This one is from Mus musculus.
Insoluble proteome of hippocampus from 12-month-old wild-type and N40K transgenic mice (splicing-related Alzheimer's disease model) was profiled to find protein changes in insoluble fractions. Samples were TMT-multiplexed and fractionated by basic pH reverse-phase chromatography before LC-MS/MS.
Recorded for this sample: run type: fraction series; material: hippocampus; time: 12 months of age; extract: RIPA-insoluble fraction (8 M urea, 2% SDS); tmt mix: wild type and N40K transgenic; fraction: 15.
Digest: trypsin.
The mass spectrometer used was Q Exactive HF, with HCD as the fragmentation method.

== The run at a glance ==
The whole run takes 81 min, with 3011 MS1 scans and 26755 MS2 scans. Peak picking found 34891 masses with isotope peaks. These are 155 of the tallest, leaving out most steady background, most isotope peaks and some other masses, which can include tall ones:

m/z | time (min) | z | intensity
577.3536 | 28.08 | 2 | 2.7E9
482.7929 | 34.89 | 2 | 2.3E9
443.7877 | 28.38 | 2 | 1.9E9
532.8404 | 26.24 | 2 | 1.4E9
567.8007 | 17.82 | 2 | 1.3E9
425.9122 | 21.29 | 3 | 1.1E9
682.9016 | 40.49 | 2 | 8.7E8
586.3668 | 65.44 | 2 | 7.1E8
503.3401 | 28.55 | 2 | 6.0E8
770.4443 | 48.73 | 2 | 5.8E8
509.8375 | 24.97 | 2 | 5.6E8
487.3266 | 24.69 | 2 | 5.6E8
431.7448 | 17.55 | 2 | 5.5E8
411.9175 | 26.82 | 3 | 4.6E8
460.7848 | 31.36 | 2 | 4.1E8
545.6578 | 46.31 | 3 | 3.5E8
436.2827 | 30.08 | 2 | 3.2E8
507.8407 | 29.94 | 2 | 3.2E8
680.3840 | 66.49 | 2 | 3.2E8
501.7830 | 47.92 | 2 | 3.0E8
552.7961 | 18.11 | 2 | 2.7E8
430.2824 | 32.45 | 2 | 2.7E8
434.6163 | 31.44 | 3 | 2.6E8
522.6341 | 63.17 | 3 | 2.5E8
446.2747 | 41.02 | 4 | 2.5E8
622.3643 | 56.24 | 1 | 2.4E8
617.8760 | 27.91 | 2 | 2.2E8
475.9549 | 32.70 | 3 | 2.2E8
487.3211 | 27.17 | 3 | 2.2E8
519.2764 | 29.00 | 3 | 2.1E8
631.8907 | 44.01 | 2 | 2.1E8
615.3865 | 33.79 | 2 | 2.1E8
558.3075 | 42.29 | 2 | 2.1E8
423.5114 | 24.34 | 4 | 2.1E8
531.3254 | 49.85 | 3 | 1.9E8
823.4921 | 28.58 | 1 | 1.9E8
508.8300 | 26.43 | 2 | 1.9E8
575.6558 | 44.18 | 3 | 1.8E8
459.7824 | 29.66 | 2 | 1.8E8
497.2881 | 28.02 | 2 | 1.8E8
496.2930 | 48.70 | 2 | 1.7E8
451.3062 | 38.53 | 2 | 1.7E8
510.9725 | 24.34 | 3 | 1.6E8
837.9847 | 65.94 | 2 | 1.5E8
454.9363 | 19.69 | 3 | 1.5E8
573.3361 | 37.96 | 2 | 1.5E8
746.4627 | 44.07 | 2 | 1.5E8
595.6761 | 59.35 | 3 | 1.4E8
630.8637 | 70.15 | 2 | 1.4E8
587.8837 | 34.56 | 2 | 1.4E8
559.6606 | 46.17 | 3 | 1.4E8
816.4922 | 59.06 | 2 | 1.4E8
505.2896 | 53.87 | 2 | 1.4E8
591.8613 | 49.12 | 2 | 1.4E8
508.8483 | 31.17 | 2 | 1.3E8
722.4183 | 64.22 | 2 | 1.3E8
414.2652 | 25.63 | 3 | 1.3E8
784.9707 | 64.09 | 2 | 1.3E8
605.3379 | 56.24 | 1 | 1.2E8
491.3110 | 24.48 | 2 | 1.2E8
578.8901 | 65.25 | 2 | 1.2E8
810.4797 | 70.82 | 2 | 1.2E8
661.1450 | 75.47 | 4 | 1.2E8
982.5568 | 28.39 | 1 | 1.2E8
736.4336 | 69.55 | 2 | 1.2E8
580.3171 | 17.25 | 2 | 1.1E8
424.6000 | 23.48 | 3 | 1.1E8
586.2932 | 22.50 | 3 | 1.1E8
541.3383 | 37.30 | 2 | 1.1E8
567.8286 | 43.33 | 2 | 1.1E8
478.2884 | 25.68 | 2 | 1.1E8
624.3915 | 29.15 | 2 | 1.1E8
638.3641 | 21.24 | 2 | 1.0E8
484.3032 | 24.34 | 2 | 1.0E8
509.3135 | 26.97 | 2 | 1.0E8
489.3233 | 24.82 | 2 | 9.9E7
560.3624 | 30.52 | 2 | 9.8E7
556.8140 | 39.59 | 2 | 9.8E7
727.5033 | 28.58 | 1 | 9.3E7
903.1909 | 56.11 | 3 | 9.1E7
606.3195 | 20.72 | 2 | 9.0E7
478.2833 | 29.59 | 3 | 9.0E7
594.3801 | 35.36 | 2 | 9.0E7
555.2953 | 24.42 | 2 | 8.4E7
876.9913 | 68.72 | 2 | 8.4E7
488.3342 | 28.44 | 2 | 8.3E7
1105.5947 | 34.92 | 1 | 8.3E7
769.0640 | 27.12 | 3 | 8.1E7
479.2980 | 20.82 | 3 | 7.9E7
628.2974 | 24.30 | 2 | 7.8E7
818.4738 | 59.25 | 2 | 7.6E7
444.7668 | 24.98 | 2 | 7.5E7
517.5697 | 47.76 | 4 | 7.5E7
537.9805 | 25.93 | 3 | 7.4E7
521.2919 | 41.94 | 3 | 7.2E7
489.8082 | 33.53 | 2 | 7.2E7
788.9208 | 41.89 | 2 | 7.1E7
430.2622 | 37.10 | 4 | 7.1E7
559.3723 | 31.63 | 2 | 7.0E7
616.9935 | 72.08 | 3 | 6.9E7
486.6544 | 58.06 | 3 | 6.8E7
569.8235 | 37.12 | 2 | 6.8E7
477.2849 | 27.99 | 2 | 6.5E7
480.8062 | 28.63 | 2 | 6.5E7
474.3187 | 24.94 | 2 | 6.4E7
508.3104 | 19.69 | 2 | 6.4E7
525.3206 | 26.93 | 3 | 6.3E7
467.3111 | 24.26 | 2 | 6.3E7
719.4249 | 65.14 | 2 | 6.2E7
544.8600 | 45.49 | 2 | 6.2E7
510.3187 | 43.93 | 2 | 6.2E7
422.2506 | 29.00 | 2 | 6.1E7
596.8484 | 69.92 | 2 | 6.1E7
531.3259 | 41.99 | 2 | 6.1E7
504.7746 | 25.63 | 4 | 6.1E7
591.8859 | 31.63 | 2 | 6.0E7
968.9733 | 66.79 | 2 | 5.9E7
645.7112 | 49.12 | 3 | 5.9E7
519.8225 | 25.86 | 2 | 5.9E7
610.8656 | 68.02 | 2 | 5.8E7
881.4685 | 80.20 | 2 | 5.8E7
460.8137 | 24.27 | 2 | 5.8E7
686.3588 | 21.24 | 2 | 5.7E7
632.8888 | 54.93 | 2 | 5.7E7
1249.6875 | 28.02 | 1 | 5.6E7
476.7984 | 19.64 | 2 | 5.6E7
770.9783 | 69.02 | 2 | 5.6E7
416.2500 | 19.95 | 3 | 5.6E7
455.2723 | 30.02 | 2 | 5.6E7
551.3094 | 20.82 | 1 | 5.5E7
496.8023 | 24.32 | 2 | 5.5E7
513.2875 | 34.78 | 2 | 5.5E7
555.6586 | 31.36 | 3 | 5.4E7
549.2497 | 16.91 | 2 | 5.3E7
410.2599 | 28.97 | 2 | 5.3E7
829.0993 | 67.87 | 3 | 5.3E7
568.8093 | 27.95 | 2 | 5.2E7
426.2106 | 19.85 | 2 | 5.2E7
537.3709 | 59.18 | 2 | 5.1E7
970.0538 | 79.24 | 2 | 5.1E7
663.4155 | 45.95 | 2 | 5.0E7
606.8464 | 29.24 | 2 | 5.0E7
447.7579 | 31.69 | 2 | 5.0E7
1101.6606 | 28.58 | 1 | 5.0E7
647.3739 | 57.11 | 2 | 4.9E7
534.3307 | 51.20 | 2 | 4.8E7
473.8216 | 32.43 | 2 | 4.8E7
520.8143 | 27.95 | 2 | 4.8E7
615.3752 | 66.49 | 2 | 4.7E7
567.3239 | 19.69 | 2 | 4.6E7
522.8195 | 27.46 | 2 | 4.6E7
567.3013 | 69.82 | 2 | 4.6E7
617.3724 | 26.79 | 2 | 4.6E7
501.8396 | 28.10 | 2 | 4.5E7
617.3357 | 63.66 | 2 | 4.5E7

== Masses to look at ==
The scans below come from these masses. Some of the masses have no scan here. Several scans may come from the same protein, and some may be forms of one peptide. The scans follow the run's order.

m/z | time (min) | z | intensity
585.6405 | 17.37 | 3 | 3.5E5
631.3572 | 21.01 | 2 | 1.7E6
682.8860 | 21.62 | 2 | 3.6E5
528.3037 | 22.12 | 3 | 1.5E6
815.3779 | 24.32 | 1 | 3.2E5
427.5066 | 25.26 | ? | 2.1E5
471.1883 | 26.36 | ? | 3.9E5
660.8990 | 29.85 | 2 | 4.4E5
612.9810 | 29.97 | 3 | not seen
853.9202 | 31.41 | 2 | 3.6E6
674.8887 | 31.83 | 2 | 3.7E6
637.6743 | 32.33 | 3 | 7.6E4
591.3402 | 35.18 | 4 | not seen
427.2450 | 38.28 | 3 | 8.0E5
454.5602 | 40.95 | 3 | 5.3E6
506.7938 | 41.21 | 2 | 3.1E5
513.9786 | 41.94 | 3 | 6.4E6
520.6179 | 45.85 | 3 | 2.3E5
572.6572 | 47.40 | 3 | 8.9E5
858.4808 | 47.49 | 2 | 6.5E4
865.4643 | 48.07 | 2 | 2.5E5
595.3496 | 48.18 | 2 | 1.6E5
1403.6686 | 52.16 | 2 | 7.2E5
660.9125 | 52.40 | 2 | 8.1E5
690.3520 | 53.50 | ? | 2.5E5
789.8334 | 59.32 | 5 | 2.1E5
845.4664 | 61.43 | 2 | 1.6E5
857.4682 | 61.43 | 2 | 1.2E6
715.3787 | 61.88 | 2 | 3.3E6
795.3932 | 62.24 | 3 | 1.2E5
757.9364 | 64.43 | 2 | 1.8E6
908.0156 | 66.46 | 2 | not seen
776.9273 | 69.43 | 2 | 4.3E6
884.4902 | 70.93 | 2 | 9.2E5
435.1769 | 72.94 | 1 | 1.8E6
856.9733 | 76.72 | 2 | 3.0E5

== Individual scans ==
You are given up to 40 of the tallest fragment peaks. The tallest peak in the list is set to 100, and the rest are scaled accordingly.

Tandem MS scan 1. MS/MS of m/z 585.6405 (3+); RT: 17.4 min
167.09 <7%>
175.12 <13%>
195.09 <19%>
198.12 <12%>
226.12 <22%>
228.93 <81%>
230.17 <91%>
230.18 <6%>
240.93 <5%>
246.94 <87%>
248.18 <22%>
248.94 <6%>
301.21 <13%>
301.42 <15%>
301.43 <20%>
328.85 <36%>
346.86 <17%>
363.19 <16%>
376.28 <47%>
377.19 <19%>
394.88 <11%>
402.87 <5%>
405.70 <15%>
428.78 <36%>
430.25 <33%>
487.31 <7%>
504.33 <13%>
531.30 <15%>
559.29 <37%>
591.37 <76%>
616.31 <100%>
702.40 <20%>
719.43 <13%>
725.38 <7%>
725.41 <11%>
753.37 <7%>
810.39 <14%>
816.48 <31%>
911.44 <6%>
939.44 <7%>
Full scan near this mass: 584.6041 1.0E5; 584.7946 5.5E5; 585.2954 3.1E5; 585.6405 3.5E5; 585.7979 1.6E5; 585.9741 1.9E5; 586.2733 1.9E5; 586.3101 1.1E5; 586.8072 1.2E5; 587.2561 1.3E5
Peptide: (+229.16)-AEEGHGEPQSQK(+229.16) (confident, 99%)
Protein: Major intrinsically disordered Notch2-binding receptor 1 (Minar1, Q8K3V7)
Interpreted peaks:
167.09: int GH-CO
195.09: int GH
198.12: int PQ-CO
226.12: int PQ
230.17: intact tag
301.21: b1
376.28: y1
377.19: b5^2
405.70: b6^2
430.25: b2
487.31: y2-NH3
504.33: y2
531.30: a3
559.29: b3
591.37: y3
616.31: b4
702.40: y4-NH3
719.43: y4
725.38: a5
753.37: b5
810.39: b6
816.48: y5
911.44: a7
939.44: b7

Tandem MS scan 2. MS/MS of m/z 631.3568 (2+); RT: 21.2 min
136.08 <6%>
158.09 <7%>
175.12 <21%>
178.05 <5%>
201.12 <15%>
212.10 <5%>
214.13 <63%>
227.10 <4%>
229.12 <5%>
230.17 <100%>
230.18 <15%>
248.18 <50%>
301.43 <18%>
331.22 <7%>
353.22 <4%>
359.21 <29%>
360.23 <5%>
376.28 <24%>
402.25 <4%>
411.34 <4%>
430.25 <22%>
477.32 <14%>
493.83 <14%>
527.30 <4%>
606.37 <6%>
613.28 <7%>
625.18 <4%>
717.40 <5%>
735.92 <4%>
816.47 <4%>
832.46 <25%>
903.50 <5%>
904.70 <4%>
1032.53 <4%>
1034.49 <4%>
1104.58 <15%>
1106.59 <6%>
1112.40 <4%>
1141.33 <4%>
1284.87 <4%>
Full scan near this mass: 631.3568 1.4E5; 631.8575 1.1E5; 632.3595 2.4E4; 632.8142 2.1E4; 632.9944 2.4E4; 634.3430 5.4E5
Peptide: (+229.16)-EAPEETK(+229.16) (confident, 99%)
Protein: Dedicator of cytokinesis protein 10 (Dock10, Q8BZN6) (or a close relative)
Interpreted peaks:
230.17: intact tag
331.22: a1
359.21: b1
376.28: y1
402.25: a2
430.25: b2
477.32: y2
527.30: b3
606.37: y3
717.40: y4-H2O
832.46: y5
903.50: y6

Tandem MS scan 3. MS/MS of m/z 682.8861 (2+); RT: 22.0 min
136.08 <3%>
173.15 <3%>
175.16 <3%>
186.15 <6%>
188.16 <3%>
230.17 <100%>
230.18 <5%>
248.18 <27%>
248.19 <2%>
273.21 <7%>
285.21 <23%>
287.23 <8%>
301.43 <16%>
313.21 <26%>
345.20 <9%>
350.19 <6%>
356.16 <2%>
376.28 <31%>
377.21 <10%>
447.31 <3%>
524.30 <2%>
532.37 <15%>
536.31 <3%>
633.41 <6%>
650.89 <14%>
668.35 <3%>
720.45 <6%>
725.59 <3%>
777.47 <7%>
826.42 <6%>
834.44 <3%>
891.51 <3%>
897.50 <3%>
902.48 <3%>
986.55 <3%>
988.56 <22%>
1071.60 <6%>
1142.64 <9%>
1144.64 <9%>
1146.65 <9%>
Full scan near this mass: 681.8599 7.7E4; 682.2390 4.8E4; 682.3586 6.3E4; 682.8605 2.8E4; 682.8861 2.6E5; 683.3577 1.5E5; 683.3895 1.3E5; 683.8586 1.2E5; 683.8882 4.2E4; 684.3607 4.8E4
Peptide: (+229.16)-M(+15.99)PNGSTGVK(+229.16) (confident, 99%)
Protein: Heat shock 70 kDa protein 4L (Hspa4l, P48722)
Interpreted peaks:
230.17: intact tag
356.16: int PNGS
376.28: y1
377.21: b1
524.30: b3-CH4SO
532.37: y3
633.41: y4
650.89: precursor-CH4SO^2
668.35: b5-CH4SO
720.45: y5
777.47: y6
826.42: b7-CH4SO
891.51: y7
988.56: y8

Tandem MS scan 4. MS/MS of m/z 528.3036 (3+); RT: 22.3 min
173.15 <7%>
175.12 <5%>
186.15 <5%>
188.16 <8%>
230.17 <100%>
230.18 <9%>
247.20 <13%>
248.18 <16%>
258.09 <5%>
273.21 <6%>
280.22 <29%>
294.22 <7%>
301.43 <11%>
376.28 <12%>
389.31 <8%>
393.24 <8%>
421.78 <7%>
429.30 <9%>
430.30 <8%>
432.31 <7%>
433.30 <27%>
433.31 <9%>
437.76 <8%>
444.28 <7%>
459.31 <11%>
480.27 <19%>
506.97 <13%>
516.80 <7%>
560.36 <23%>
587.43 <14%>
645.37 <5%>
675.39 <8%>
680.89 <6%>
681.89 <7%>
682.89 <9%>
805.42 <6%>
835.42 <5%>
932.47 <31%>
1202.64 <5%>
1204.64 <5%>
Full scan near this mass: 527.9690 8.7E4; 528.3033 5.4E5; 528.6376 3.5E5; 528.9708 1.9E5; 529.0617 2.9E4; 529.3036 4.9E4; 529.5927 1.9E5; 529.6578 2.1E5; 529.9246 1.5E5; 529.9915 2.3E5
Peptide: (+229.16)-K(+229.16)PC(+57.02)DTM(+15.99)K(+229.16) (probable, 90%)
Protein: Glutamate receptor 2 (Gria2, P23819) (or a close relative)
Interpreted peaks:
230.17: intact tag
294.22: b1^2
376.28: y1
459.31: y2-CH4SO
480.27: b4^2
506.97: precursor-CH4SO^3
560.36: y3-CH4SO
587.43: b1
675.39: y4-CH4SO
835.42: y5-CH4SO
932.47: y6-CH4SO

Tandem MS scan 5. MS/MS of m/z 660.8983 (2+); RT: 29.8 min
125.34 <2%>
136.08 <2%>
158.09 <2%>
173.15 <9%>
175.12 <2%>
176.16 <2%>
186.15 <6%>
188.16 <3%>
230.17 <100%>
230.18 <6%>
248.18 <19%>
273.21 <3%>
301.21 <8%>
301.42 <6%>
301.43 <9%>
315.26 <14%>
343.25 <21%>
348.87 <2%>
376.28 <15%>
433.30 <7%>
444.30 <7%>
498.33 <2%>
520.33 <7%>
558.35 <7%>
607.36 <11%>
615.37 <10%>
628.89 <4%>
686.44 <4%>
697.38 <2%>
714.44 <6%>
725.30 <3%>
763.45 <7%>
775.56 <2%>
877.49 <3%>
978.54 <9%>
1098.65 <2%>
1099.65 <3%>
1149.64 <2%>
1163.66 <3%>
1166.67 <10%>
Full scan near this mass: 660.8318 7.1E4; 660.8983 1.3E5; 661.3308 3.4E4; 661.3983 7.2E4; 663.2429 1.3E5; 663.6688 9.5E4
Peptide: (+229.16)-ITNGVSSGK(+229.16) (confident, 99%)
Protein: Major intrinsically disordered Notch2-binding receptor 1 (Minar1, Q8K3V7)
Interpreted peaks:
230.17: intact tag
315.26: a1
343.25: b1
376.28: y1
433.30: y2
444.30: b2
520.33: y3
558.35: b3
607.36: y4
615.37: b4
686.44: a5
714.44: b5
763.45: y6
877.49: y7
978.54: y8

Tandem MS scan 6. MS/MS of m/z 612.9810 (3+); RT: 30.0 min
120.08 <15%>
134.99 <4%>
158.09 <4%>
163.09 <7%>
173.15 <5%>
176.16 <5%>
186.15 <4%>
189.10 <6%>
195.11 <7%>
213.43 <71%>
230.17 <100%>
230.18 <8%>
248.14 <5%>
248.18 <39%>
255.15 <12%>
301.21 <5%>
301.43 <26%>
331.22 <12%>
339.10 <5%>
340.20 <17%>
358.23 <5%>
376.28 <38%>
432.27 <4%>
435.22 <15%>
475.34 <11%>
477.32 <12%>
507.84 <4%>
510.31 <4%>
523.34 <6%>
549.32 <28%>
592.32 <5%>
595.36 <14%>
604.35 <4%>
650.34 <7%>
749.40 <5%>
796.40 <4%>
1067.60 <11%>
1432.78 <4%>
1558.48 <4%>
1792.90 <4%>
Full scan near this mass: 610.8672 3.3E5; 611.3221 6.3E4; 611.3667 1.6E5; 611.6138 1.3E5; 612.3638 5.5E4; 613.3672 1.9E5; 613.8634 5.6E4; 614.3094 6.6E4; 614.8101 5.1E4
Peptide: no reliable match

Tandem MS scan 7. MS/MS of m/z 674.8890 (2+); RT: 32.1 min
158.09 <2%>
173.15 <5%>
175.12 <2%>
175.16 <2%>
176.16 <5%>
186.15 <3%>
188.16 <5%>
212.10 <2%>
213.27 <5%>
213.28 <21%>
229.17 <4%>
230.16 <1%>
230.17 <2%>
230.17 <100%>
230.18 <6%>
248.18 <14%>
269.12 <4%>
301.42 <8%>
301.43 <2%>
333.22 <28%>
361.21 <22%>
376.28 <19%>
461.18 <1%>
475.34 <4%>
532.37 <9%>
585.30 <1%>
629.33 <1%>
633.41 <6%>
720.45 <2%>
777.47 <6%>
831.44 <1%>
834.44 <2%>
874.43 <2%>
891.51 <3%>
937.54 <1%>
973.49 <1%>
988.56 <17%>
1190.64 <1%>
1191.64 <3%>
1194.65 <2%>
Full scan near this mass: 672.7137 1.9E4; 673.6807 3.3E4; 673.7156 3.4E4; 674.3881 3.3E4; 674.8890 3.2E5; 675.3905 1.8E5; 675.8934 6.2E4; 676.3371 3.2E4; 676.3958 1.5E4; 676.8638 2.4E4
Against scan 3, this peptide measures about 15.99 Da lighter. Recurring here: scan 3's y1, y3, y4, y5, y6, y7 and y8. Shifted by that mass: scan 3's b1 to 361.21.
Peptide: (+229.16)-MPNGSTGVK(+229.16) (confident, 99%)
Protein: Heat shock 70 kDa protein 4L (Hspa4l, P48722)
Interpreted peaks:
230.17: intact tag
269.12: int PNG
333.22: a1
361.21: b1
376.28: y1
475.34: y2
532.37: y3
629.33: b4
633.41: y4
720.45: y5
777.47: y6
874.43: b7
891.51: y7
973.49: b8
988.56: y8

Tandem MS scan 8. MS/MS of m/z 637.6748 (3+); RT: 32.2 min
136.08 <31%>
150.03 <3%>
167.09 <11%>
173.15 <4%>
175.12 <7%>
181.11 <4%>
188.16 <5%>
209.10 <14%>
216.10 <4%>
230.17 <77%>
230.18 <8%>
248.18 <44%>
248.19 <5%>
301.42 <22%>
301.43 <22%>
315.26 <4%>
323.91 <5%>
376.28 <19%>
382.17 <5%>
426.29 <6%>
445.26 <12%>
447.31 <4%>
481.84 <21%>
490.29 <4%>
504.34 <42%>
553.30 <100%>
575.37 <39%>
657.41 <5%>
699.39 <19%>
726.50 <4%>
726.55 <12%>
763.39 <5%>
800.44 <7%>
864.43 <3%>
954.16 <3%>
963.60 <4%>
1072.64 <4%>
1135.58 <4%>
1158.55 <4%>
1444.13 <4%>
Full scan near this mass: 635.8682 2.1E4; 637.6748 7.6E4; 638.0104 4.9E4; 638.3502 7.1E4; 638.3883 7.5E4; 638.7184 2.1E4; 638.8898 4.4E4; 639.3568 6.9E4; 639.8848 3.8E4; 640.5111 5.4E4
Peptide: (+229.16)-LM(+15.99)TGDTYTAHAGAK(+229.16) (confident, 99%)
Protein: Tyrosine-protein kinase ABL2 (Abl2, Q4JIM5) (or a close relative)
Interpreted peaks:
136.08: Imm-Y
230.17: intact tag
315.26: a1
376.28: y1
426.29: b2-CH4SO
447.31: y2
490.29: b2
504.34: y3
575.37: y4
699.39: b5-CH4SO
763.39: b5
800.44: b6-CH4SO
864.43: b6
1135.58: b9-CH4SO

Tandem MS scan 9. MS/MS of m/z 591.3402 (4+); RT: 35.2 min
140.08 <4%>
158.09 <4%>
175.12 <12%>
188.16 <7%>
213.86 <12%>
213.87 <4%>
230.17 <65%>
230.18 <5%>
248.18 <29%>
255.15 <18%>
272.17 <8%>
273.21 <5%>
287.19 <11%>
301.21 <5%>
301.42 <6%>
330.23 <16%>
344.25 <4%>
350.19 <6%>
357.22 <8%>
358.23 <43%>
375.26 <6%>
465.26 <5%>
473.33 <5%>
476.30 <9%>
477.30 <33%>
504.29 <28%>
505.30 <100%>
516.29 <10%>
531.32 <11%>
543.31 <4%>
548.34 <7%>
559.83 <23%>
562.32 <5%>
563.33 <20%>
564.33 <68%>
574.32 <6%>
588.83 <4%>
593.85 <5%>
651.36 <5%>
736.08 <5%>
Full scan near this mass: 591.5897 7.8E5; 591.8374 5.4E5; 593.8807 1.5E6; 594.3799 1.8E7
Peptide: (+229.16)-AGK(+229.16)PTASDDTSK(+229.16)PFPR (probable, 90%)
Protein: Tyrosine-protein kinase ABL2 (Abl2, Q4JIM5)
Interpreted peaks:
158.09: y1-NH3
175.12: y1
230.17: intact tag
255.15: y2-NH3
272.17: y2
273.21: a1
301.21: b1
330.23: a2
358.23: b2
516.29: y4
531.32: y7^2
588.83: y8^2
593.85: b8^2
651.36: b9^2

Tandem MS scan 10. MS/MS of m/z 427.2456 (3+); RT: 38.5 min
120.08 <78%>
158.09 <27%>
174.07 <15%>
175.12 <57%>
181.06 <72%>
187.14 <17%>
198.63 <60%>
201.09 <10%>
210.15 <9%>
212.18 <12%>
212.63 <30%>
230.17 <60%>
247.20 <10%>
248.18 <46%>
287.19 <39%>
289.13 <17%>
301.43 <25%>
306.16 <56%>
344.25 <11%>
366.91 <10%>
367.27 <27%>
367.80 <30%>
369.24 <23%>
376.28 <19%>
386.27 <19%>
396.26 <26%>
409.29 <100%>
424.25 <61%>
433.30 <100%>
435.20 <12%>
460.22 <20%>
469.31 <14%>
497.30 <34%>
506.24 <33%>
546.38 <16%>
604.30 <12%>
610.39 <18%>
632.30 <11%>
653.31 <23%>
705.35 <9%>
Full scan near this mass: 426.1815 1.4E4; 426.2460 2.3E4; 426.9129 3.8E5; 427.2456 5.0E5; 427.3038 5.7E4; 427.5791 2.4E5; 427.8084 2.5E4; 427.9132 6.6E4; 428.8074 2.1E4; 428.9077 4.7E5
Peptide: (+229.16)-RQLFAEMR (confident, 99%)
Protein: Dystrobrevin alpha (Dtna, Q9D2N4)
Interpreted peaks:
120.08: Imm-F
158.09: y1-NH3
175.12: y1
230.17: intact tag
289.13: y2-NH3
306.16: y2
386.27: b1
435.20: y3
497.30: b2-NH3
506.24: y4
610.39: b3-NH3
653.31: y5

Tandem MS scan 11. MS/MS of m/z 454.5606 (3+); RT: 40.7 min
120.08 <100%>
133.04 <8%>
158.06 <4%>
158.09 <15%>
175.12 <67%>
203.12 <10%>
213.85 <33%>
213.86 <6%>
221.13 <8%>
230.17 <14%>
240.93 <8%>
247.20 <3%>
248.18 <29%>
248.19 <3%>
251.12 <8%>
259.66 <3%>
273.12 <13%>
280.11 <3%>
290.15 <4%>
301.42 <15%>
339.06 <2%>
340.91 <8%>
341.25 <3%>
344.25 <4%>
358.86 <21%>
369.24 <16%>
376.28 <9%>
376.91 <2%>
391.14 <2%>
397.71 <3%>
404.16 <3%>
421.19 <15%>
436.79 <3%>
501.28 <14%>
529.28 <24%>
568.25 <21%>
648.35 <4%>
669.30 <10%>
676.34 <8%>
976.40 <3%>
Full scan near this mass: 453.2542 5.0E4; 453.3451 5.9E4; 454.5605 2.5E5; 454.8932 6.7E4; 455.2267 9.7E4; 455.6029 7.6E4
Peptide: (+229.16)-RC(+57.02)FTFMDR (confident, 99%)
Protein: Dedicator of cytokinesis protein 10 (Dock10, Q8BZN6) (or a close relative)
Interpreted peaks:
120.08: Imm-F
133.04: Imm-C(cam)
158.09: y1-NH3
175.12: y1
230.17: intact tag
273.12: y2-NH3
290.15: y2
397.71: b4^2
404.16: y3-NH3
421.19: y3
529.28: b2-NH3
568.25: y4
669.30: y5
676.34: b3-NH3
976.40: y7

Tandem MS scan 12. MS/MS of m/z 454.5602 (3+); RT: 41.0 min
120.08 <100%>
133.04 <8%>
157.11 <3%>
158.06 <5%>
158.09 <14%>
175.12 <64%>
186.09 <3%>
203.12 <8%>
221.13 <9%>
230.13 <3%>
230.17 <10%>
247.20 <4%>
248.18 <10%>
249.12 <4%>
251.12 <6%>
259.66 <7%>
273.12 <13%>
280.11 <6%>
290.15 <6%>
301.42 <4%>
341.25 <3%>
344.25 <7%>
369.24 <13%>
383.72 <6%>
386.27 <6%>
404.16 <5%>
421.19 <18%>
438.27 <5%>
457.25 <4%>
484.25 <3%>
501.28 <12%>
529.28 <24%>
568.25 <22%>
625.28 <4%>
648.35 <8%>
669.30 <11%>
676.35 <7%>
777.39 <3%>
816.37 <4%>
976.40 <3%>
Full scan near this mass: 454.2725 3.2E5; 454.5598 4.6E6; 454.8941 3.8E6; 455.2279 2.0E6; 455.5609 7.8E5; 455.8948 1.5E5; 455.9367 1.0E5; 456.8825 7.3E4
The same precursor as scan 11 and at about the same time. Shared peaks include that scan's y1, y2, y3, y4, y5 and y7.
Peptide: (+229.16)-RC(+57.02)FTFMDR (confident, 99%)
Protein: Dedicator of cytokinesis protein 10 (Dock10, Q8BZN6) (or a close relative)
Interpreted peaks:
120.08: Imm-F
133.04: Imm-C(cam)
157.11: y1-H2O
158.09: y1-NH3
175.12: y1
221.13: int FT-CO
230.17: intact tag
249.12: int FT
273.12: y2-NH3
290.15: y2
386.27: b1
404.16: y3-NH3
421.19: y3
529.28: b2-NH3
568.25: y4
669.30: y5
676.35: b3-NH3
777.39: b4-NH3
816.37: y6
976.40: y7

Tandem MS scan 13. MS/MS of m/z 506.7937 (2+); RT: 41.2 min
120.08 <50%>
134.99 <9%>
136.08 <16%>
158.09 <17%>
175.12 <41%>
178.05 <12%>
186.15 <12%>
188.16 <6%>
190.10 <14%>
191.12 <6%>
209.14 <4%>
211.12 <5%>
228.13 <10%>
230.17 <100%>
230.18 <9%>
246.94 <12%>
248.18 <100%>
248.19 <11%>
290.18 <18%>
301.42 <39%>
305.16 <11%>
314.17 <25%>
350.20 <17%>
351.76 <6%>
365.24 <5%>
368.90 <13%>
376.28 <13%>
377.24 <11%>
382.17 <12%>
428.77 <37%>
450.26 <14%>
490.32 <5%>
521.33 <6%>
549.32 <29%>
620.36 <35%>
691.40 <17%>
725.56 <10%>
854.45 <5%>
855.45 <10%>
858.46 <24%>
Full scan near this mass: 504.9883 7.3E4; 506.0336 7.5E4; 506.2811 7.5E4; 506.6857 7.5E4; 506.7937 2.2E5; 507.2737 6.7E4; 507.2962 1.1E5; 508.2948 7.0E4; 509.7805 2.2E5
Peptide: (+229.16)-YGVAAFR (confident, 98%)
Protein: Regulator of G-protein signaling 8 (Rgs8, Q8BXT1)
Interpreted peaks:
120.08: Imm-F
136.08: Imm-Y
158.09: y1-NH3
175.12: y1
228.13: int GVA
230.17: intact tag
305.16: y2-NH3
365.24: a1
450.26: b2
521.33: a3
549.32: b3
620.36: b4
691.40: b5

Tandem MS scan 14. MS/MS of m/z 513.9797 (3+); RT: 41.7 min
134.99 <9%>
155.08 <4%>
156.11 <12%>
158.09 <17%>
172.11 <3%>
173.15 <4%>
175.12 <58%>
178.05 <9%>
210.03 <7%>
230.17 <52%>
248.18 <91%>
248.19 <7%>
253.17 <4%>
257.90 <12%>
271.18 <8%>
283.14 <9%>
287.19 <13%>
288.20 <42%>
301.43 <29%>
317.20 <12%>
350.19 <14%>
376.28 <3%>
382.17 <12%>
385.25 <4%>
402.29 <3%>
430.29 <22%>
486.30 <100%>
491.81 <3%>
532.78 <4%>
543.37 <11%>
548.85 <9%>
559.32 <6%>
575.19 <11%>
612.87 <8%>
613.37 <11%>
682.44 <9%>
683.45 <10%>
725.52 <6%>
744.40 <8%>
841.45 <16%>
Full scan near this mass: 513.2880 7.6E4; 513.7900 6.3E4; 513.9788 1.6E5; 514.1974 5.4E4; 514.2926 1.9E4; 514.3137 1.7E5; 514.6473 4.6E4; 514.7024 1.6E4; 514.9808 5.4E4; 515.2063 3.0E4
Peptide: (+229.16)-SLLRPGQAAELR (confident, 99%)
Protein: Dedicator of cytokinesis protein 10 (Dock10, Q8BZN6)
Interpreted peaks:
158.09: y1-NH3
175.12: y1
230.17: intact tag
271.18: y2-NH3
283.14: int PGQ
288.20: y2
317.20: b1
402.29: a2
430.29: b2
543.37: b3
559.32: y5
682.44: b4-NH3
744.40: y7
841.45: y8

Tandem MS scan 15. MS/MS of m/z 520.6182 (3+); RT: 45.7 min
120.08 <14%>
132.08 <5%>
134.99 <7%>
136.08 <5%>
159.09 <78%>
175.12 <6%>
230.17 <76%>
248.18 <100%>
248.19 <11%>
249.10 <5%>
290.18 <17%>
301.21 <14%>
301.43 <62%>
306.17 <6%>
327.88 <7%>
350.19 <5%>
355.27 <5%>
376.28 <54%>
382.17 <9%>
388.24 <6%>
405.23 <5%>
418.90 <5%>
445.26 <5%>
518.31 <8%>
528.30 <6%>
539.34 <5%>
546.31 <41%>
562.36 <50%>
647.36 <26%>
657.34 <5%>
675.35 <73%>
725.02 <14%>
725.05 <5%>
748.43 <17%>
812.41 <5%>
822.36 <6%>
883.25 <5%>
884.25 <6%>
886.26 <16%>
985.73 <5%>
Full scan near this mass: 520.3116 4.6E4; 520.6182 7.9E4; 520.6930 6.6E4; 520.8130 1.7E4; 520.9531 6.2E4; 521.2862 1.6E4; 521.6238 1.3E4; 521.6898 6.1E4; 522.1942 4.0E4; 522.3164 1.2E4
Peptide: (+229.16)-ASGTEHWWK(+229.16) (confident, 99%)
Protein: Importin-9 (Ipo9, Q91YE6)
Interpreted peaks:
159.09: Imm-W
230.17: intact tag
301.21: b1
376.28: y1
388.24: b2
445.26: b3
518.31: a4
528.30: b4-H2O
546.31: b4
562.36: y2
647.36: a5
657.34: b5-H2O
675.35: b5
748.43: y3
812.41: b6

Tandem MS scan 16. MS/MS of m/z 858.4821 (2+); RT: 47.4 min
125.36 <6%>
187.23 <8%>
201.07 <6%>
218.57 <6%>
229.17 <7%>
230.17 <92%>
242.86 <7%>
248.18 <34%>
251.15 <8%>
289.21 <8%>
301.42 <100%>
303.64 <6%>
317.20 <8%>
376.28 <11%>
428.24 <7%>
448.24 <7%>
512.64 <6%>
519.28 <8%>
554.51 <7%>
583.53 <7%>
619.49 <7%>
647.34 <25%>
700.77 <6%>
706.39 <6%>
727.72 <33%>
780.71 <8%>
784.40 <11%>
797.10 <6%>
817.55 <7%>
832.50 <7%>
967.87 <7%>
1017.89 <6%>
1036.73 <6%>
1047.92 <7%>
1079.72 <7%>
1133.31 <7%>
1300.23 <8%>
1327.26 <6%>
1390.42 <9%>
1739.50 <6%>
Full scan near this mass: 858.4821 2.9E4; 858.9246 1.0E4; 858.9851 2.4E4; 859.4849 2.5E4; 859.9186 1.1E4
Peptide: (+229.16)-SMAQHLIDTNK(+229.16) (confident, 99%)
Protein: Dedicator of cytokinesis protein 10 (Dock10, Q8BZN6)
Interpreted peaks:
230.17: intact tag
289.21: a1
317.20: b1
376.28: y1
448.24: b2
519.28: b3
647.34: b4
706.39: y4
784.40: b5

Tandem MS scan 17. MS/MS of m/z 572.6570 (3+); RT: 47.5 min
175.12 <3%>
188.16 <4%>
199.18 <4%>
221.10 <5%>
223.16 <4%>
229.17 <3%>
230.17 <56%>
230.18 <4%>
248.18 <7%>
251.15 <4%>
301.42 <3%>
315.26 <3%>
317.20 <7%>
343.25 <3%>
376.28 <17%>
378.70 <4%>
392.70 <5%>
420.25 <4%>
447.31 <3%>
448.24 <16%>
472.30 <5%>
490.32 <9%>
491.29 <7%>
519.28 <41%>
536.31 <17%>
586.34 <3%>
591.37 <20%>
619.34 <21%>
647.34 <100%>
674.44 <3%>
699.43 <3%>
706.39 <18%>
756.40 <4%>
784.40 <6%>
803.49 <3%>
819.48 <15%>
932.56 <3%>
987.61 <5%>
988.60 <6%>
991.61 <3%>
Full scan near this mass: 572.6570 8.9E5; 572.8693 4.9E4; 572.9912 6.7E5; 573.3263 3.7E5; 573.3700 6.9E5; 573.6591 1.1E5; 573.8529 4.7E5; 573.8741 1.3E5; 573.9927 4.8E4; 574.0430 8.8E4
The same neutral mass as scan 16, at another charge and at about the same time. Shared peaks include scan 16's b1, b2, b3, b4, b5, y1 and y4.
Peptide: (+229.16)-SMAQHLIDTNK(+229.16) (confident, 99%)
Protein: Dedicator of cytokinesis protein 10 (Dock10, Q8BZN6)
Interpreted peaks:
223.16: int HL-CO
230.17: intact tag
251.15: int HL
317.20: b1
376.28: y1
392.70: b5^2
420.25: a2
448.24: b2
490.32: y2
491.29: a3
519.28: b3
591.37: y3
619.34: a4
647.34: b4
706.39: y4
756.40: a5
784.40: b5
819.48: y5
932.56: y6

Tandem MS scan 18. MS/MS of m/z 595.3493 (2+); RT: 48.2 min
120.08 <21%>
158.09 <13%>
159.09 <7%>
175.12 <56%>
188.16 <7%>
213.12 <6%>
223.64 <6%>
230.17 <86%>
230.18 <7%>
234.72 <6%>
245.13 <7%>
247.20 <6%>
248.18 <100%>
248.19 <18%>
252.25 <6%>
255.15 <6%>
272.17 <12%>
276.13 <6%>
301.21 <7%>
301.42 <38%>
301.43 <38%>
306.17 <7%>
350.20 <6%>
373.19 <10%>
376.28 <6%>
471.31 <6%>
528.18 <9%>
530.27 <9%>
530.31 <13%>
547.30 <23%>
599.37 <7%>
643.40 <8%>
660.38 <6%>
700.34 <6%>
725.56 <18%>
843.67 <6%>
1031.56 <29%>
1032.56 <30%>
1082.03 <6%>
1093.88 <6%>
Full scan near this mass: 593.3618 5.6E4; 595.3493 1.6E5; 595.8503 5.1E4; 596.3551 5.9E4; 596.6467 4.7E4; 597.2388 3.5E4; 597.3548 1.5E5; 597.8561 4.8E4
Peptide: (+229.16)-AQTLTRDR (likely, 65%)
Protein: Diacylglycerol kinase delta (Dgkd, E9PUQ8), if the peptide is right
Interpreted peaks:
158.09: y1-NH3
175.12: y1
230.17: intact tag
301.21: b1
530.27: y4-NH3
530.31: b3
547.30: y4
643.40: b4
660.38: y5

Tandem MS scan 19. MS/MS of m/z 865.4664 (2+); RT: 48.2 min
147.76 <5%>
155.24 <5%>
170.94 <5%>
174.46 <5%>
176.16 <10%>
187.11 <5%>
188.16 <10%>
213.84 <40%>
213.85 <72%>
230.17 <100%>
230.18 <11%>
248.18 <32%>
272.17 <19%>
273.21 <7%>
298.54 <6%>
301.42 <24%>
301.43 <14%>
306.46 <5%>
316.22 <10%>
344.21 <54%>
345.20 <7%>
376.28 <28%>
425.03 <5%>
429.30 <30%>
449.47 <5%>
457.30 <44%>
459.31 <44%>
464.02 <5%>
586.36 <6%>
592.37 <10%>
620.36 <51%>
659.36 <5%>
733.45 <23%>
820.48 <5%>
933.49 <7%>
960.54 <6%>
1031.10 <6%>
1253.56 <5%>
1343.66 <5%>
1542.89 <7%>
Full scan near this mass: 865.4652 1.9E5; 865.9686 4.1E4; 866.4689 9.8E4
Peptide: (+229.16)-NLYISSANDM(+15.99)K(+229.16) (confident, 99%)
Protein: FERM and PDZ domain-containing protein 4 (Frmpd4, A2AFR3)
Interpreted peaks:
230.17: intact tag
316.22: a1
344.21: b1
376.28: y1
429.30: a2
457.30: b2
459.31: y2-CH4SO
592.37: a3
620.36: b3
733.45: b4
820.48: b5
933.49: y7-CH4SO
960.54: b7-H2O

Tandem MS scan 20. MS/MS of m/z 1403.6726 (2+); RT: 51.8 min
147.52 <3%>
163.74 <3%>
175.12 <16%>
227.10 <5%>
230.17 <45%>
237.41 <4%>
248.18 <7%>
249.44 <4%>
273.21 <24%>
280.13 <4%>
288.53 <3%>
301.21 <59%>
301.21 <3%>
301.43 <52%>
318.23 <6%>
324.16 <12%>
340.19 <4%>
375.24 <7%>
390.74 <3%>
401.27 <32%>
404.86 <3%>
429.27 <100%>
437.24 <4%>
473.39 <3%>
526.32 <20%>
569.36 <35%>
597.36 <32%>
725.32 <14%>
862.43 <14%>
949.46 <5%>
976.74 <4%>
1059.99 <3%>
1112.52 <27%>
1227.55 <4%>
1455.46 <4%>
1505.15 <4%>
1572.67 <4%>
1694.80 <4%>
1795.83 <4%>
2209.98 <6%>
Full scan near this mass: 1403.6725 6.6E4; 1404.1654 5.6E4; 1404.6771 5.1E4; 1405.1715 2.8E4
Peptide: (+229.16)-AQPAPPELNSESEDYSPSSSETVR (probable, 90%)
Protein: Serine/threonine-protein kinase DCLK1 (Dclk1, Q9JLM8)
Interpreted peaks:
175.12: y1
227.10: int PE
230.17: intact tag
273.21: a1
301.21: b1
324.16: int PPE
340.19: int PEL
375.24: y3
401.27: a2
429.27: b2
437.24: int PPEL
526.32: b3
569.36: a4
597.36: b4
862.43: y8
949.46: y9
1112.52: y10
1227.55: y11
1572.67: y14
1694.80: b14
2209.98: y20

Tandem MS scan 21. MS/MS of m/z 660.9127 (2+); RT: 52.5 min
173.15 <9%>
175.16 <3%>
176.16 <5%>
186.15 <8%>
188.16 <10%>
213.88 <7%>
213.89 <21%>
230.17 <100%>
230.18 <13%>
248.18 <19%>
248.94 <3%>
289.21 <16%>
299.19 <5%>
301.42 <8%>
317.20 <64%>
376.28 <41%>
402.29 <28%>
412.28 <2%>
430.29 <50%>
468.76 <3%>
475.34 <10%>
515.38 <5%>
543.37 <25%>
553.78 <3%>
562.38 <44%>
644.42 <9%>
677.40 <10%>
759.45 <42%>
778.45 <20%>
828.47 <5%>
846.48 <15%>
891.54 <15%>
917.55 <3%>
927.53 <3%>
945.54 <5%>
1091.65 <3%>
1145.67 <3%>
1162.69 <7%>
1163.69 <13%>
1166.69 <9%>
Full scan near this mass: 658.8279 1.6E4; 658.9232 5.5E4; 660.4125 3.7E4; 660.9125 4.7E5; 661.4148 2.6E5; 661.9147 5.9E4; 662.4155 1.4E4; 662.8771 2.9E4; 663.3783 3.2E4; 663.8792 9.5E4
Peptide: (+229.16)-SIITDSVK(+229.16) (confident, 99%)
Protein: Importin-9 (Ipo9, Q91YE6)
Interpreted peaks:
230.17: intact tag
289.21: a1
317.20: b1
376.28: y1
402.29: a2
412.28: b2-H2O
430.29: b2
475.34: y2
515.38: a3
543.37: b3
562.38: y3
644.42: b4
677.40: y4
759.45: b5
778.45: y5
828.47: b6-H2O
846.48: b6
891.54: y6
917.55: a7
927.53: b7-H2O
945.54: b7

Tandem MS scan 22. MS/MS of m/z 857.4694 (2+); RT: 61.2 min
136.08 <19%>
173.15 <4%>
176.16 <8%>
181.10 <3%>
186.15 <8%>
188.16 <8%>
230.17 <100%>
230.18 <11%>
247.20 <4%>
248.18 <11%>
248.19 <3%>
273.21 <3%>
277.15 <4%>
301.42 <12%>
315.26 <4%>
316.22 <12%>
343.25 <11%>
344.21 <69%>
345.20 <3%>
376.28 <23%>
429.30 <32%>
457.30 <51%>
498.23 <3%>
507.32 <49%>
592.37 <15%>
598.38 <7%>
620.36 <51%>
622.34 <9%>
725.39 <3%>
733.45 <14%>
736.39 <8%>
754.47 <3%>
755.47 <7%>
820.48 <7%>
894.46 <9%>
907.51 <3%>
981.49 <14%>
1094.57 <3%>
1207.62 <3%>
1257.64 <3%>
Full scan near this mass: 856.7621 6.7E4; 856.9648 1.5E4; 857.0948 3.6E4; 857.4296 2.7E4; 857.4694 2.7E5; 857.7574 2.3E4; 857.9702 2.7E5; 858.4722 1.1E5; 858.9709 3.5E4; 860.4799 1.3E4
Relative to scan 19, this peptide measures about 15.99 Da lighter. The peaks in common include that scan's b1, b2, b3, b4, b5 and y1.
Peptide: (+229.16)-NLYISSANDMK(+229.16) (confident, 99%)
Protein: FERM and PDZ domain-containing protein 4 (Frmpd4, A2AFR3)
Interpreted peaks:
136.08: Imm-Y
230.17: intact tag
277.15: int LY
316.22: a1
344.21: b1
376.28: y1
429.30: a2
457.30: b2
507.32: y2
592.37: a3
620.36: b3
622.34: y3
733.45: b4
736.39: y4
820.48: b5
894.46: y6
907.51: b6
981.49: y7
1094.57: y8
1207.62: b9
1257.64: y9

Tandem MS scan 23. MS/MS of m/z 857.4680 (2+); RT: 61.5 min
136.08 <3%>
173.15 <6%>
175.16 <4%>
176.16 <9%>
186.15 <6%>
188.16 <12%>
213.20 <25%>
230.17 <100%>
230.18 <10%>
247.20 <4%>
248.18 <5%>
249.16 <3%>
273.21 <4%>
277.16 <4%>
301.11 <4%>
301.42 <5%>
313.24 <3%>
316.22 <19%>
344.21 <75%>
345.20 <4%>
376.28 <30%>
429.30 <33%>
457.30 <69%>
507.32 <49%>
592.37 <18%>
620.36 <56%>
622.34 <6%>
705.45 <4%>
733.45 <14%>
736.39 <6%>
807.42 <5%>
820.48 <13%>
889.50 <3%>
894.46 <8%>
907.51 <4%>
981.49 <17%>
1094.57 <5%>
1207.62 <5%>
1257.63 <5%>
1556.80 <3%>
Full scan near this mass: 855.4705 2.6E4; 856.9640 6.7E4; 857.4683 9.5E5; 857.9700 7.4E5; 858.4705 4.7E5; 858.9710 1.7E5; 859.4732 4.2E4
The same precursor as scan 22 and at about the same time. The peaks in common include that scan's y1, y2, y3, y4, y6, y7, y8 and y9.
Peptide: (+229.16)-NLYISSANDMK(+229.16) (confident, 99%)
Protein: FERM and PDZ domain-containing protein 4 (Frmpd4, A2AFR3)
Interpreted peaks:
136.08: Imm-Y
230.17: intact tag
249.16: int LY-CO
277.16: int LY
301.11: int AND
316.22: a1
344.21: b1
376.28: y1
429.30: a2
457.30: b2
507.32: y2
592.37: a3
620.36: b3
622.34: y3
705.45: a4
733.45: b4
736.39: y4
807.42: y5
820.48: b5
889.50: b6-H2O
894.46: y6
907.51: b6
981.49: y7
1094.57: y8
1207.62: b9
1257.63: y9

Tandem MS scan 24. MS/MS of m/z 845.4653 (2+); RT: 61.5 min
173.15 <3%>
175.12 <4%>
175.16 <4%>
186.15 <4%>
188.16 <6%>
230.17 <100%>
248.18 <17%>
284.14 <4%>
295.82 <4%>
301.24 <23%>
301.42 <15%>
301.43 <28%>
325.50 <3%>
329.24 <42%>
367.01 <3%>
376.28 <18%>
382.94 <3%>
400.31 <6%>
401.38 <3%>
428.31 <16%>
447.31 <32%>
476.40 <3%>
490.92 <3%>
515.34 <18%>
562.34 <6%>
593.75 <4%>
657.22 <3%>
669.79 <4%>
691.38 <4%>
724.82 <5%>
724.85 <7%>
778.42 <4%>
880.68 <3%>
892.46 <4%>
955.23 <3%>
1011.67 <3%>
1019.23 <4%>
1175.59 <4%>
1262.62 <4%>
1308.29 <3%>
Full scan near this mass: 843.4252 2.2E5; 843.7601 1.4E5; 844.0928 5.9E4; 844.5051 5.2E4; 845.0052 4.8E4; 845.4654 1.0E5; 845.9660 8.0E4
Peptide: (+229.16)-VVSPWNSEDAK(+229.16) (confident, 99%)
Protein: Pyruvate dehydrogenase E1 component subunit beta, mitochondrial (Pdhb, Q9D051)
Interpreted peaks:
230.17: intact tag
284.14: int PW
301.24: a1
329.24: b1
376.28: y1
400.31: a2
428.31: b2
447.31: y2
515.34: b3
562.34: y3
691.38: y4
778.42: y5
892.46: y6
1175.59: y8
1262.62: y9

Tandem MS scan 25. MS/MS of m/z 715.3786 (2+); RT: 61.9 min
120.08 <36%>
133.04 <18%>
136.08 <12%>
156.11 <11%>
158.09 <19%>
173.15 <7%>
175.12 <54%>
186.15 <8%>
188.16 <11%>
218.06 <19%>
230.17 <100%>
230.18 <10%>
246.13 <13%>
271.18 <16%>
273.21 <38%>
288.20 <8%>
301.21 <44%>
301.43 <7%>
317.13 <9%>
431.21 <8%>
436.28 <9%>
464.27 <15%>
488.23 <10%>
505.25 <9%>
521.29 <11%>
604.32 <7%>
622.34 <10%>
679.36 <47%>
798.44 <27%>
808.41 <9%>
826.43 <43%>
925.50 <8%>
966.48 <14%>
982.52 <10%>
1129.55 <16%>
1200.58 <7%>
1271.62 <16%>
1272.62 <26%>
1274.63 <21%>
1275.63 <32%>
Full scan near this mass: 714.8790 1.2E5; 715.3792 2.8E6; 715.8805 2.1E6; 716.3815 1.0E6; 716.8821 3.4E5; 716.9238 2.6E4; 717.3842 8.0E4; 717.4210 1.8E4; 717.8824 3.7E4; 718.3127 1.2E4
Peptide: (+229.16)-AYGTGFVGC(+57.02)LR (confident, 99%)
Protein: Agrin (Agrn, A2ASQ1)
Interpreted peaks:
120.08: Imm-F
133.04: Imm-C(cam)
136.08: Imm-Y
158.09: y1-NH3
175.12: y1
218.06: int GC(+57.02)
230.17: intact tag
271.18: y2-NH3
273.21: a1
288.20: y2
301.21: b1
317.13: int VGC(+57.02)
431.21: y3-NH3
436.28: a2
464.27: b2
488.23: y4-NH3
505.25: y4
521.29: b3
604.32: y5
622.34: b4
679.36: b5
798.44: a6
808.41: y7
826.43: b6
925.50: b7
966.48: y9
982.52: b8
1129.55: y10

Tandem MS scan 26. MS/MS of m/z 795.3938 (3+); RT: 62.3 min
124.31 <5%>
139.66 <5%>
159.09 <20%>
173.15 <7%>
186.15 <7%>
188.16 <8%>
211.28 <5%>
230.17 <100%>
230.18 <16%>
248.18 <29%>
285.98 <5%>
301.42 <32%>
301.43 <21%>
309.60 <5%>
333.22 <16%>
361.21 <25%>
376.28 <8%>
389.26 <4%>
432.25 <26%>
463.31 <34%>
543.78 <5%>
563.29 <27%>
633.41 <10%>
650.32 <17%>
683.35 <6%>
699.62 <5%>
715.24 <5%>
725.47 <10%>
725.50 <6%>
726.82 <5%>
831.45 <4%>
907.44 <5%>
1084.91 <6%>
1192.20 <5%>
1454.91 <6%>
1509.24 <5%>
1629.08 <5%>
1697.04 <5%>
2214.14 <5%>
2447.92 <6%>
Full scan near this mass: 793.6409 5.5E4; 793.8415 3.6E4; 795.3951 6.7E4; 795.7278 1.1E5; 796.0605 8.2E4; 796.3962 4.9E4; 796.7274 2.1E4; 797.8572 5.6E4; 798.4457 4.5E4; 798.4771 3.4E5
Peptide: (+229.16)-MAMSPASDDRC(+57.02)WNGISK(+229.16) (probable, 90%)
Protein: Glypican-1 (Gpc1, Q9QZF2)
Interpreted peaks:
159.09: Imm-W
230.17: intact tag
333.22: a1
361.21: b1
376.28: y1
432.25: b2
463.31: y2
563.29: b3
633.41: y4
650.32: b4

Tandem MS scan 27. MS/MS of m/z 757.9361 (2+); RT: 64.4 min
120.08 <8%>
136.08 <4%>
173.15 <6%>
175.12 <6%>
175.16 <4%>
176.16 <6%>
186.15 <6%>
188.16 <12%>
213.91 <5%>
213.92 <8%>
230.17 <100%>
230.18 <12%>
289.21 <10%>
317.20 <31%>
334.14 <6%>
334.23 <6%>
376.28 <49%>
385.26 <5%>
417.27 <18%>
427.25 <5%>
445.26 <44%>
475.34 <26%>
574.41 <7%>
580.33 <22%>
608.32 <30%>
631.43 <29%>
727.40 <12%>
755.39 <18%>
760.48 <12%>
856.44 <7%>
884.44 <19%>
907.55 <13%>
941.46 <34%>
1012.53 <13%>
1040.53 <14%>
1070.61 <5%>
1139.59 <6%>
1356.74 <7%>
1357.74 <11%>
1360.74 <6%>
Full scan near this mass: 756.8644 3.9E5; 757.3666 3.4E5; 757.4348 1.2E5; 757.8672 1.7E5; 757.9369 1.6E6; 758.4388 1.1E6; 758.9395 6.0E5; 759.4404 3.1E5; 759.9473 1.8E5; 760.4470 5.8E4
Peptide: (+229.16)-SQYFEGVVK(+229.16) (confident, 99%)
Protein: 5'-AMP-activated protein kinase subunit gamma-2 (Prkag2, Q91WG5)
Interpreted peaks:
120.08: Imm-F
136.08: Imm-Y
230.17: intact tag
289.21: a1
317.20: b1
334.14: int FEG
376.28: y1
417.27: a2
427.25: b2-H2O
445.26: b2
475.34: y2
574.41: y3
580.33: a3
608.32: b3
631.43: y4
727.40: a4
755.39: b4
760.48: y5
856.44: a5
884.44: b5
907.55: y6
941.46: b6
1012.53: a7
1040.53: b7
1070.61: y7
1139.59: b8

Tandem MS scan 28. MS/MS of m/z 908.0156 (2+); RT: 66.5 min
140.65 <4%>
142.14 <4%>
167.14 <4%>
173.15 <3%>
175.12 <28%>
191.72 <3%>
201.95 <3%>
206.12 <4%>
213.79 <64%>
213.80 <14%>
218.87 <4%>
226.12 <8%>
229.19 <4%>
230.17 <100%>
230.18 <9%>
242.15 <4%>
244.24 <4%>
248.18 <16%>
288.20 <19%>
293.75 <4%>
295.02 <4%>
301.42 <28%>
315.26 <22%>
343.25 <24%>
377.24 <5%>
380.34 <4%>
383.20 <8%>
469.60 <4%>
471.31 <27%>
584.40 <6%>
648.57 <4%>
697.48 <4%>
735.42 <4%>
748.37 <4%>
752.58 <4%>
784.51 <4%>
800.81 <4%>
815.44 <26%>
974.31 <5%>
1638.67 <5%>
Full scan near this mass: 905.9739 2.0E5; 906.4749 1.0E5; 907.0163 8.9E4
Peptide: (+229.16)-IQIISTDSAVASPQR (confident, 99%)
Protein: Nuclear receptor subfamily 2 group C member 2 (Nr2c2, P49117)
Interpreted peaks:
175.12: y1
230.17: intact tag
242.15: int AVA
315.26: a1
343.25: b1
383.20: y3-NH3
471.31: b2
584.40: b3
697.48: b4
784.51: b5
815.44: y8

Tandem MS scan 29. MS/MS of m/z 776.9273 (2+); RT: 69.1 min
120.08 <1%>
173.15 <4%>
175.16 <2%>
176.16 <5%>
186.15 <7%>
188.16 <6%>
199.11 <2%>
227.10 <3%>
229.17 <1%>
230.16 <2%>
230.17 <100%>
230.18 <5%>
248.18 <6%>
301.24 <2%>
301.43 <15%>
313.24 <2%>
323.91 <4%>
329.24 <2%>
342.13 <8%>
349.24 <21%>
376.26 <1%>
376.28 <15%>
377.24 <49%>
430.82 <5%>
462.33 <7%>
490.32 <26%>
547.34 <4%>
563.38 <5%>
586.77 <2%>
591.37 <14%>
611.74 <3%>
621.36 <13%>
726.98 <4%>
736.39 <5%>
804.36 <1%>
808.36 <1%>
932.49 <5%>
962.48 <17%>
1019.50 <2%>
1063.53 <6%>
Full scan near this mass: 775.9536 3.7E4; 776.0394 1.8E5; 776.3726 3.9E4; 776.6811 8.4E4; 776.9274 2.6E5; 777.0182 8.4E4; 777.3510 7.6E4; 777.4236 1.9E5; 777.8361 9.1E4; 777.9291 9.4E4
Peptide: (+229.16)-FITPEDMNK(+229.16) (confident, 99%)
Protein: Heat shock 70 kDa protein 4L (Hspa4l, P48722)
Interpreted peaks:
120.08: Imm-F
199.11: int TP
227.10: int PE
230.17: intact tag
342.13: int PED
349.24: a1
376.28: y1
377.24: b1
462.33: a2
490.32: b2
563.38: a3
591.37: b3
621.36: y3
736.39: y4
932.49: b6
962.48: y6
1063.53: b7

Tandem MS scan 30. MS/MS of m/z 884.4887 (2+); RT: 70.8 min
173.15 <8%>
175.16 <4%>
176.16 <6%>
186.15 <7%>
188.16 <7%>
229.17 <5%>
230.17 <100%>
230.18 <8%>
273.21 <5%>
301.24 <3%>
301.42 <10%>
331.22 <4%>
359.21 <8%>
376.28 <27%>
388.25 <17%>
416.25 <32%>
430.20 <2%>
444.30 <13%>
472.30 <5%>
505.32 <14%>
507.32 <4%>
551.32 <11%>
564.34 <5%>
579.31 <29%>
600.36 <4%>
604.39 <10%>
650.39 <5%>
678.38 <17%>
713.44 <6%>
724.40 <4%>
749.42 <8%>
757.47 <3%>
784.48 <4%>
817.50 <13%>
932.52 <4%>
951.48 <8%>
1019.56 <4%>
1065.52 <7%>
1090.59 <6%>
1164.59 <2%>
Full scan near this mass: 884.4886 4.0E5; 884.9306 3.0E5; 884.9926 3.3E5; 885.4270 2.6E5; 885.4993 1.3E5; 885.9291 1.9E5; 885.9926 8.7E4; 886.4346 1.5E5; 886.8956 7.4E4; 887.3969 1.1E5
Peptide: (+229.16)-WYVASDGGVVEK(+229.16) (confident, 99%)
Protein: FERM and PDZ domain-containing protein 4 (Frmpd4, A2AFR3)
Interpreted peaks:
230.17: intact tag
376.28: y1
388.25: a1
416.25: b1
505.32: y2
551.32: a2
579.31: b2
604.39: y3
650.39: a3
678.38: b3
749.42: b4
817.50: y6
932.52: y7
951.48: b6
1019.56: y8
1065.52: b8
1090.59: y9
1164.59: b9

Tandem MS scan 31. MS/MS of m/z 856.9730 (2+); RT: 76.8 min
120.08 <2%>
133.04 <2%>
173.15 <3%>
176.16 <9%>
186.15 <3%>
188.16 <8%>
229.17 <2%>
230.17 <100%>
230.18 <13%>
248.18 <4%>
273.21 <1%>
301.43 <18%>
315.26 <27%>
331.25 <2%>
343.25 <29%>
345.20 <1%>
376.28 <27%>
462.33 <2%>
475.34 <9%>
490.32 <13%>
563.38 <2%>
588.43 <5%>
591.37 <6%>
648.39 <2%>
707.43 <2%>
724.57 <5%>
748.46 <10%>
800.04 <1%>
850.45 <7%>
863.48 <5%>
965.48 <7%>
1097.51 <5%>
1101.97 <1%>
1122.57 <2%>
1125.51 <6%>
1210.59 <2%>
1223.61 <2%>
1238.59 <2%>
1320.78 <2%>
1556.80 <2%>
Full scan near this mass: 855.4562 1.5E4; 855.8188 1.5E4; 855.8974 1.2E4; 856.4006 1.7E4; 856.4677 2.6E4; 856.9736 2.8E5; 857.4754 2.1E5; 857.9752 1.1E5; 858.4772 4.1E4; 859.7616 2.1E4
Peptide: (+229.16)-IFTGSDDC(+57.02)LVK(+229.16) (confident, 99%)
Protein: Bromodomain and WD repeat-containing protein 1 (Brwd1, Q921C3) (or a close relative)
Interpreted peaks:
120.08: Imm-F
133.04: Imm-C(cam)
230.17: intact tag
315.26: a1
343.25: b1
376.28: y1
462.33: a2
475.34: y2
490.32: b2
563.38: a3
588.43: y3
591.37: b3
648.39: b4
748.46: y4
850.45: b6
863.48: y5
965.48: b7
1097.51: a8
1122.57: y8
1125.51: b8
1210.59: a9
1223.61: y9
1238.59: b9

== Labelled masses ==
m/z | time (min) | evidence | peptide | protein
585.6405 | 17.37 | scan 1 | (+229.16)-AEEGHGEPQSQK(+229.16) | Minar1
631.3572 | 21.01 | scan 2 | (+229.16)-EAPEETK(+229.16) | Dock10 (or a close relative)
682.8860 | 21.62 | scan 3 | (+229.16)-M(+15.99)PNGSTGVK(+229.16) | Hspa4l
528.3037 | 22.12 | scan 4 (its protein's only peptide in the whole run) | (+229.16)-K(+229.16)PC(+57.02)DTM(+15.99)K(+229.16) | Gria2 (or a close relative) (rests on one peptide)
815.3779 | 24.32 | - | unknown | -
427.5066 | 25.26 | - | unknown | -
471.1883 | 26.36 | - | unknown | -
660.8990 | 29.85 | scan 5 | (+229.16)-ITNGVSSGK(+229.16) | Minar1
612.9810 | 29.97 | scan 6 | unknown | -
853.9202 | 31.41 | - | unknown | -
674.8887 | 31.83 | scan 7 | (+229.16)-MPNGSTGVK(+229.16) | Hspa4l
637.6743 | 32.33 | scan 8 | (+229.16)-LM(+15.99)TGDTYTAHAGAK(+229.16) | Abl2 (or a close relative)
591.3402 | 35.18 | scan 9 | (+229.16)-AGK(+229.16)PTASDDTSK(+229.16)PFPR | Abl2
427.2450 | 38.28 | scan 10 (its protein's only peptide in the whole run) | (+229.16)-RQLFAEMR | Dtna (rests on one peptide)
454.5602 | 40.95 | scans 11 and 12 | (+229.16)-RC(+57.02)FTFMDR | Dock10 (or a close relative)
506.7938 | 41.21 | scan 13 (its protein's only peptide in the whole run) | (+229.16)-YGVAAFR | Rgs8 (rests on one peptide)
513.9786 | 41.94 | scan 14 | (+229.16)-SLLRPGQAAELR | Dock10
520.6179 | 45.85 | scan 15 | (+229.16)-ASGTEHWWK(+229.16) | Ipo9
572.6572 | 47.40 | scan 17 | (+229.16)-SMAQHLIDTNK(+229.16) | Dock10
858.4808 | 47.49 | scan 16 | (+229.16)-SMAQHLIDTNK(+229.16) | Dock10
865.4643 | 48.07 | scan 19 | (+229.16)-NLYISSANDM(+15.99)K(+229.16) | Frmpd4
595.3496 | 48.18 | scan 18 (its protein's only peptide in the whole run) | (+229.16)-AQTLTRDR (uncertain) | Dgkd, if the peptide is right (rests on one peptide)
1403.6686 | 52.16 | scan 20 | (+229.16)-AQPAPPELNSESEDYSPSSSETVR | Dclk1
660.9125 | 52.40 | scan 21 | (+229.16)-SIITDSVK(+229.16) | Ipo9
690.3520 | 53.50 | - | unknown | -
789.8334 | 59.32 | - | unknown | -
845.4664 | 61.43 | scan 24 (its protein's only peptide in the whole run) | (+229.16)-VVSPWNSEDAK(+229.16) | Pdhb (rests on one peptide)
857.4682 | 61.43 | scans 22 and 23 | (+229.16)-NLYISSANDMK(+229.16) | Frmpd4
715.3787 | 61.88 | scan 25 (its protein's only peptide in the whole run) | (+229.16)-AYGTGFVGC(+57.02)LR | Agrn (rests on one peptide)
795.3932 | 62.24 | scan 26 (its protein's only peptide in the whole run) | (+229.16)-MAMSPASDDRC(+57.02)WNGISK(+229.16) | Gpc1 (rests on one peptide)
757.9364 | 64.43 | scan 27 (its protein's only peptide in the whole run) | (+229.16)-SQYFEGVVK(+229.16) | Prkag2 (rests on one peptide)
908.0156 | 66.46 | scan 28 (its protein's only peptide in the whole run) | (+229.16)-IQIISTDSAVASPQR | Nr2c2 (rests on one peptide)
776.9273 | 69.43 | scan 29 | (+229.16)-FITPEDMNK(+229.16) | Hspa4l
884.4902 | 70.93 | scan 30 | (+229.16)-WYVASDGGVVEK(+229.16) | Frmpd4
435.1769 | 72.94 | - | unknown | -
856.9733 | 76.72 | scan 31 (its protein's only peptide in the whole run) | (+229.16)-IFTGSDDC(+57.02)LVK(+229.16) | Brwd1 (or a close relative) (rests on one peptide)

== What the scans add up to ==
- Scans 1 and 5: 2 peptides of Major intrinsically disordered Notch2-binding receptor 1 (Minar1, Q8K3V7). These scans cover residues 281-292 and 568-576 of its 917 residues.
- Scans 2, 11, 12, 14, 16 and 17: 4 peptides of Dedicator of cytokinesis protein 10 (Dock10, Q8BZN6). These scans cover residues 12-23, 1000-1010, 1044-1050 and 1062-1069 of its 2187 residues. 2 of the peptides could also come from a close relative.
- Scans 3, 7 and 29: 2 peptides of Heat shock 70 kDa protein 4L (Hspa4l, P48722). These scans cover residues 94-102 and 642-650 of its 838 residues.
- Scans 8 and 9: 2 peptides of Tyrosine-protein kinase ABL2 (Abl2, Q4JIM5). These scans cover residues 433-446 and 767-782 of its 1182 residues. 1 of the peptides could also come from a close relative.
- Scans 15 and 21: 2 peptides of Importin-9 (Ipo9, Q91YE6). These scans cover residues 437-445 and 459-466 of its 1041 residues.
- Scans 19, 22, 23 and 30: 2 peptides of FERM and PDZ domain-containing protein 4 (Frmpd4, A2AFR3). These scans cover residues 687-697 and 1091-1102 of its 1320 residues.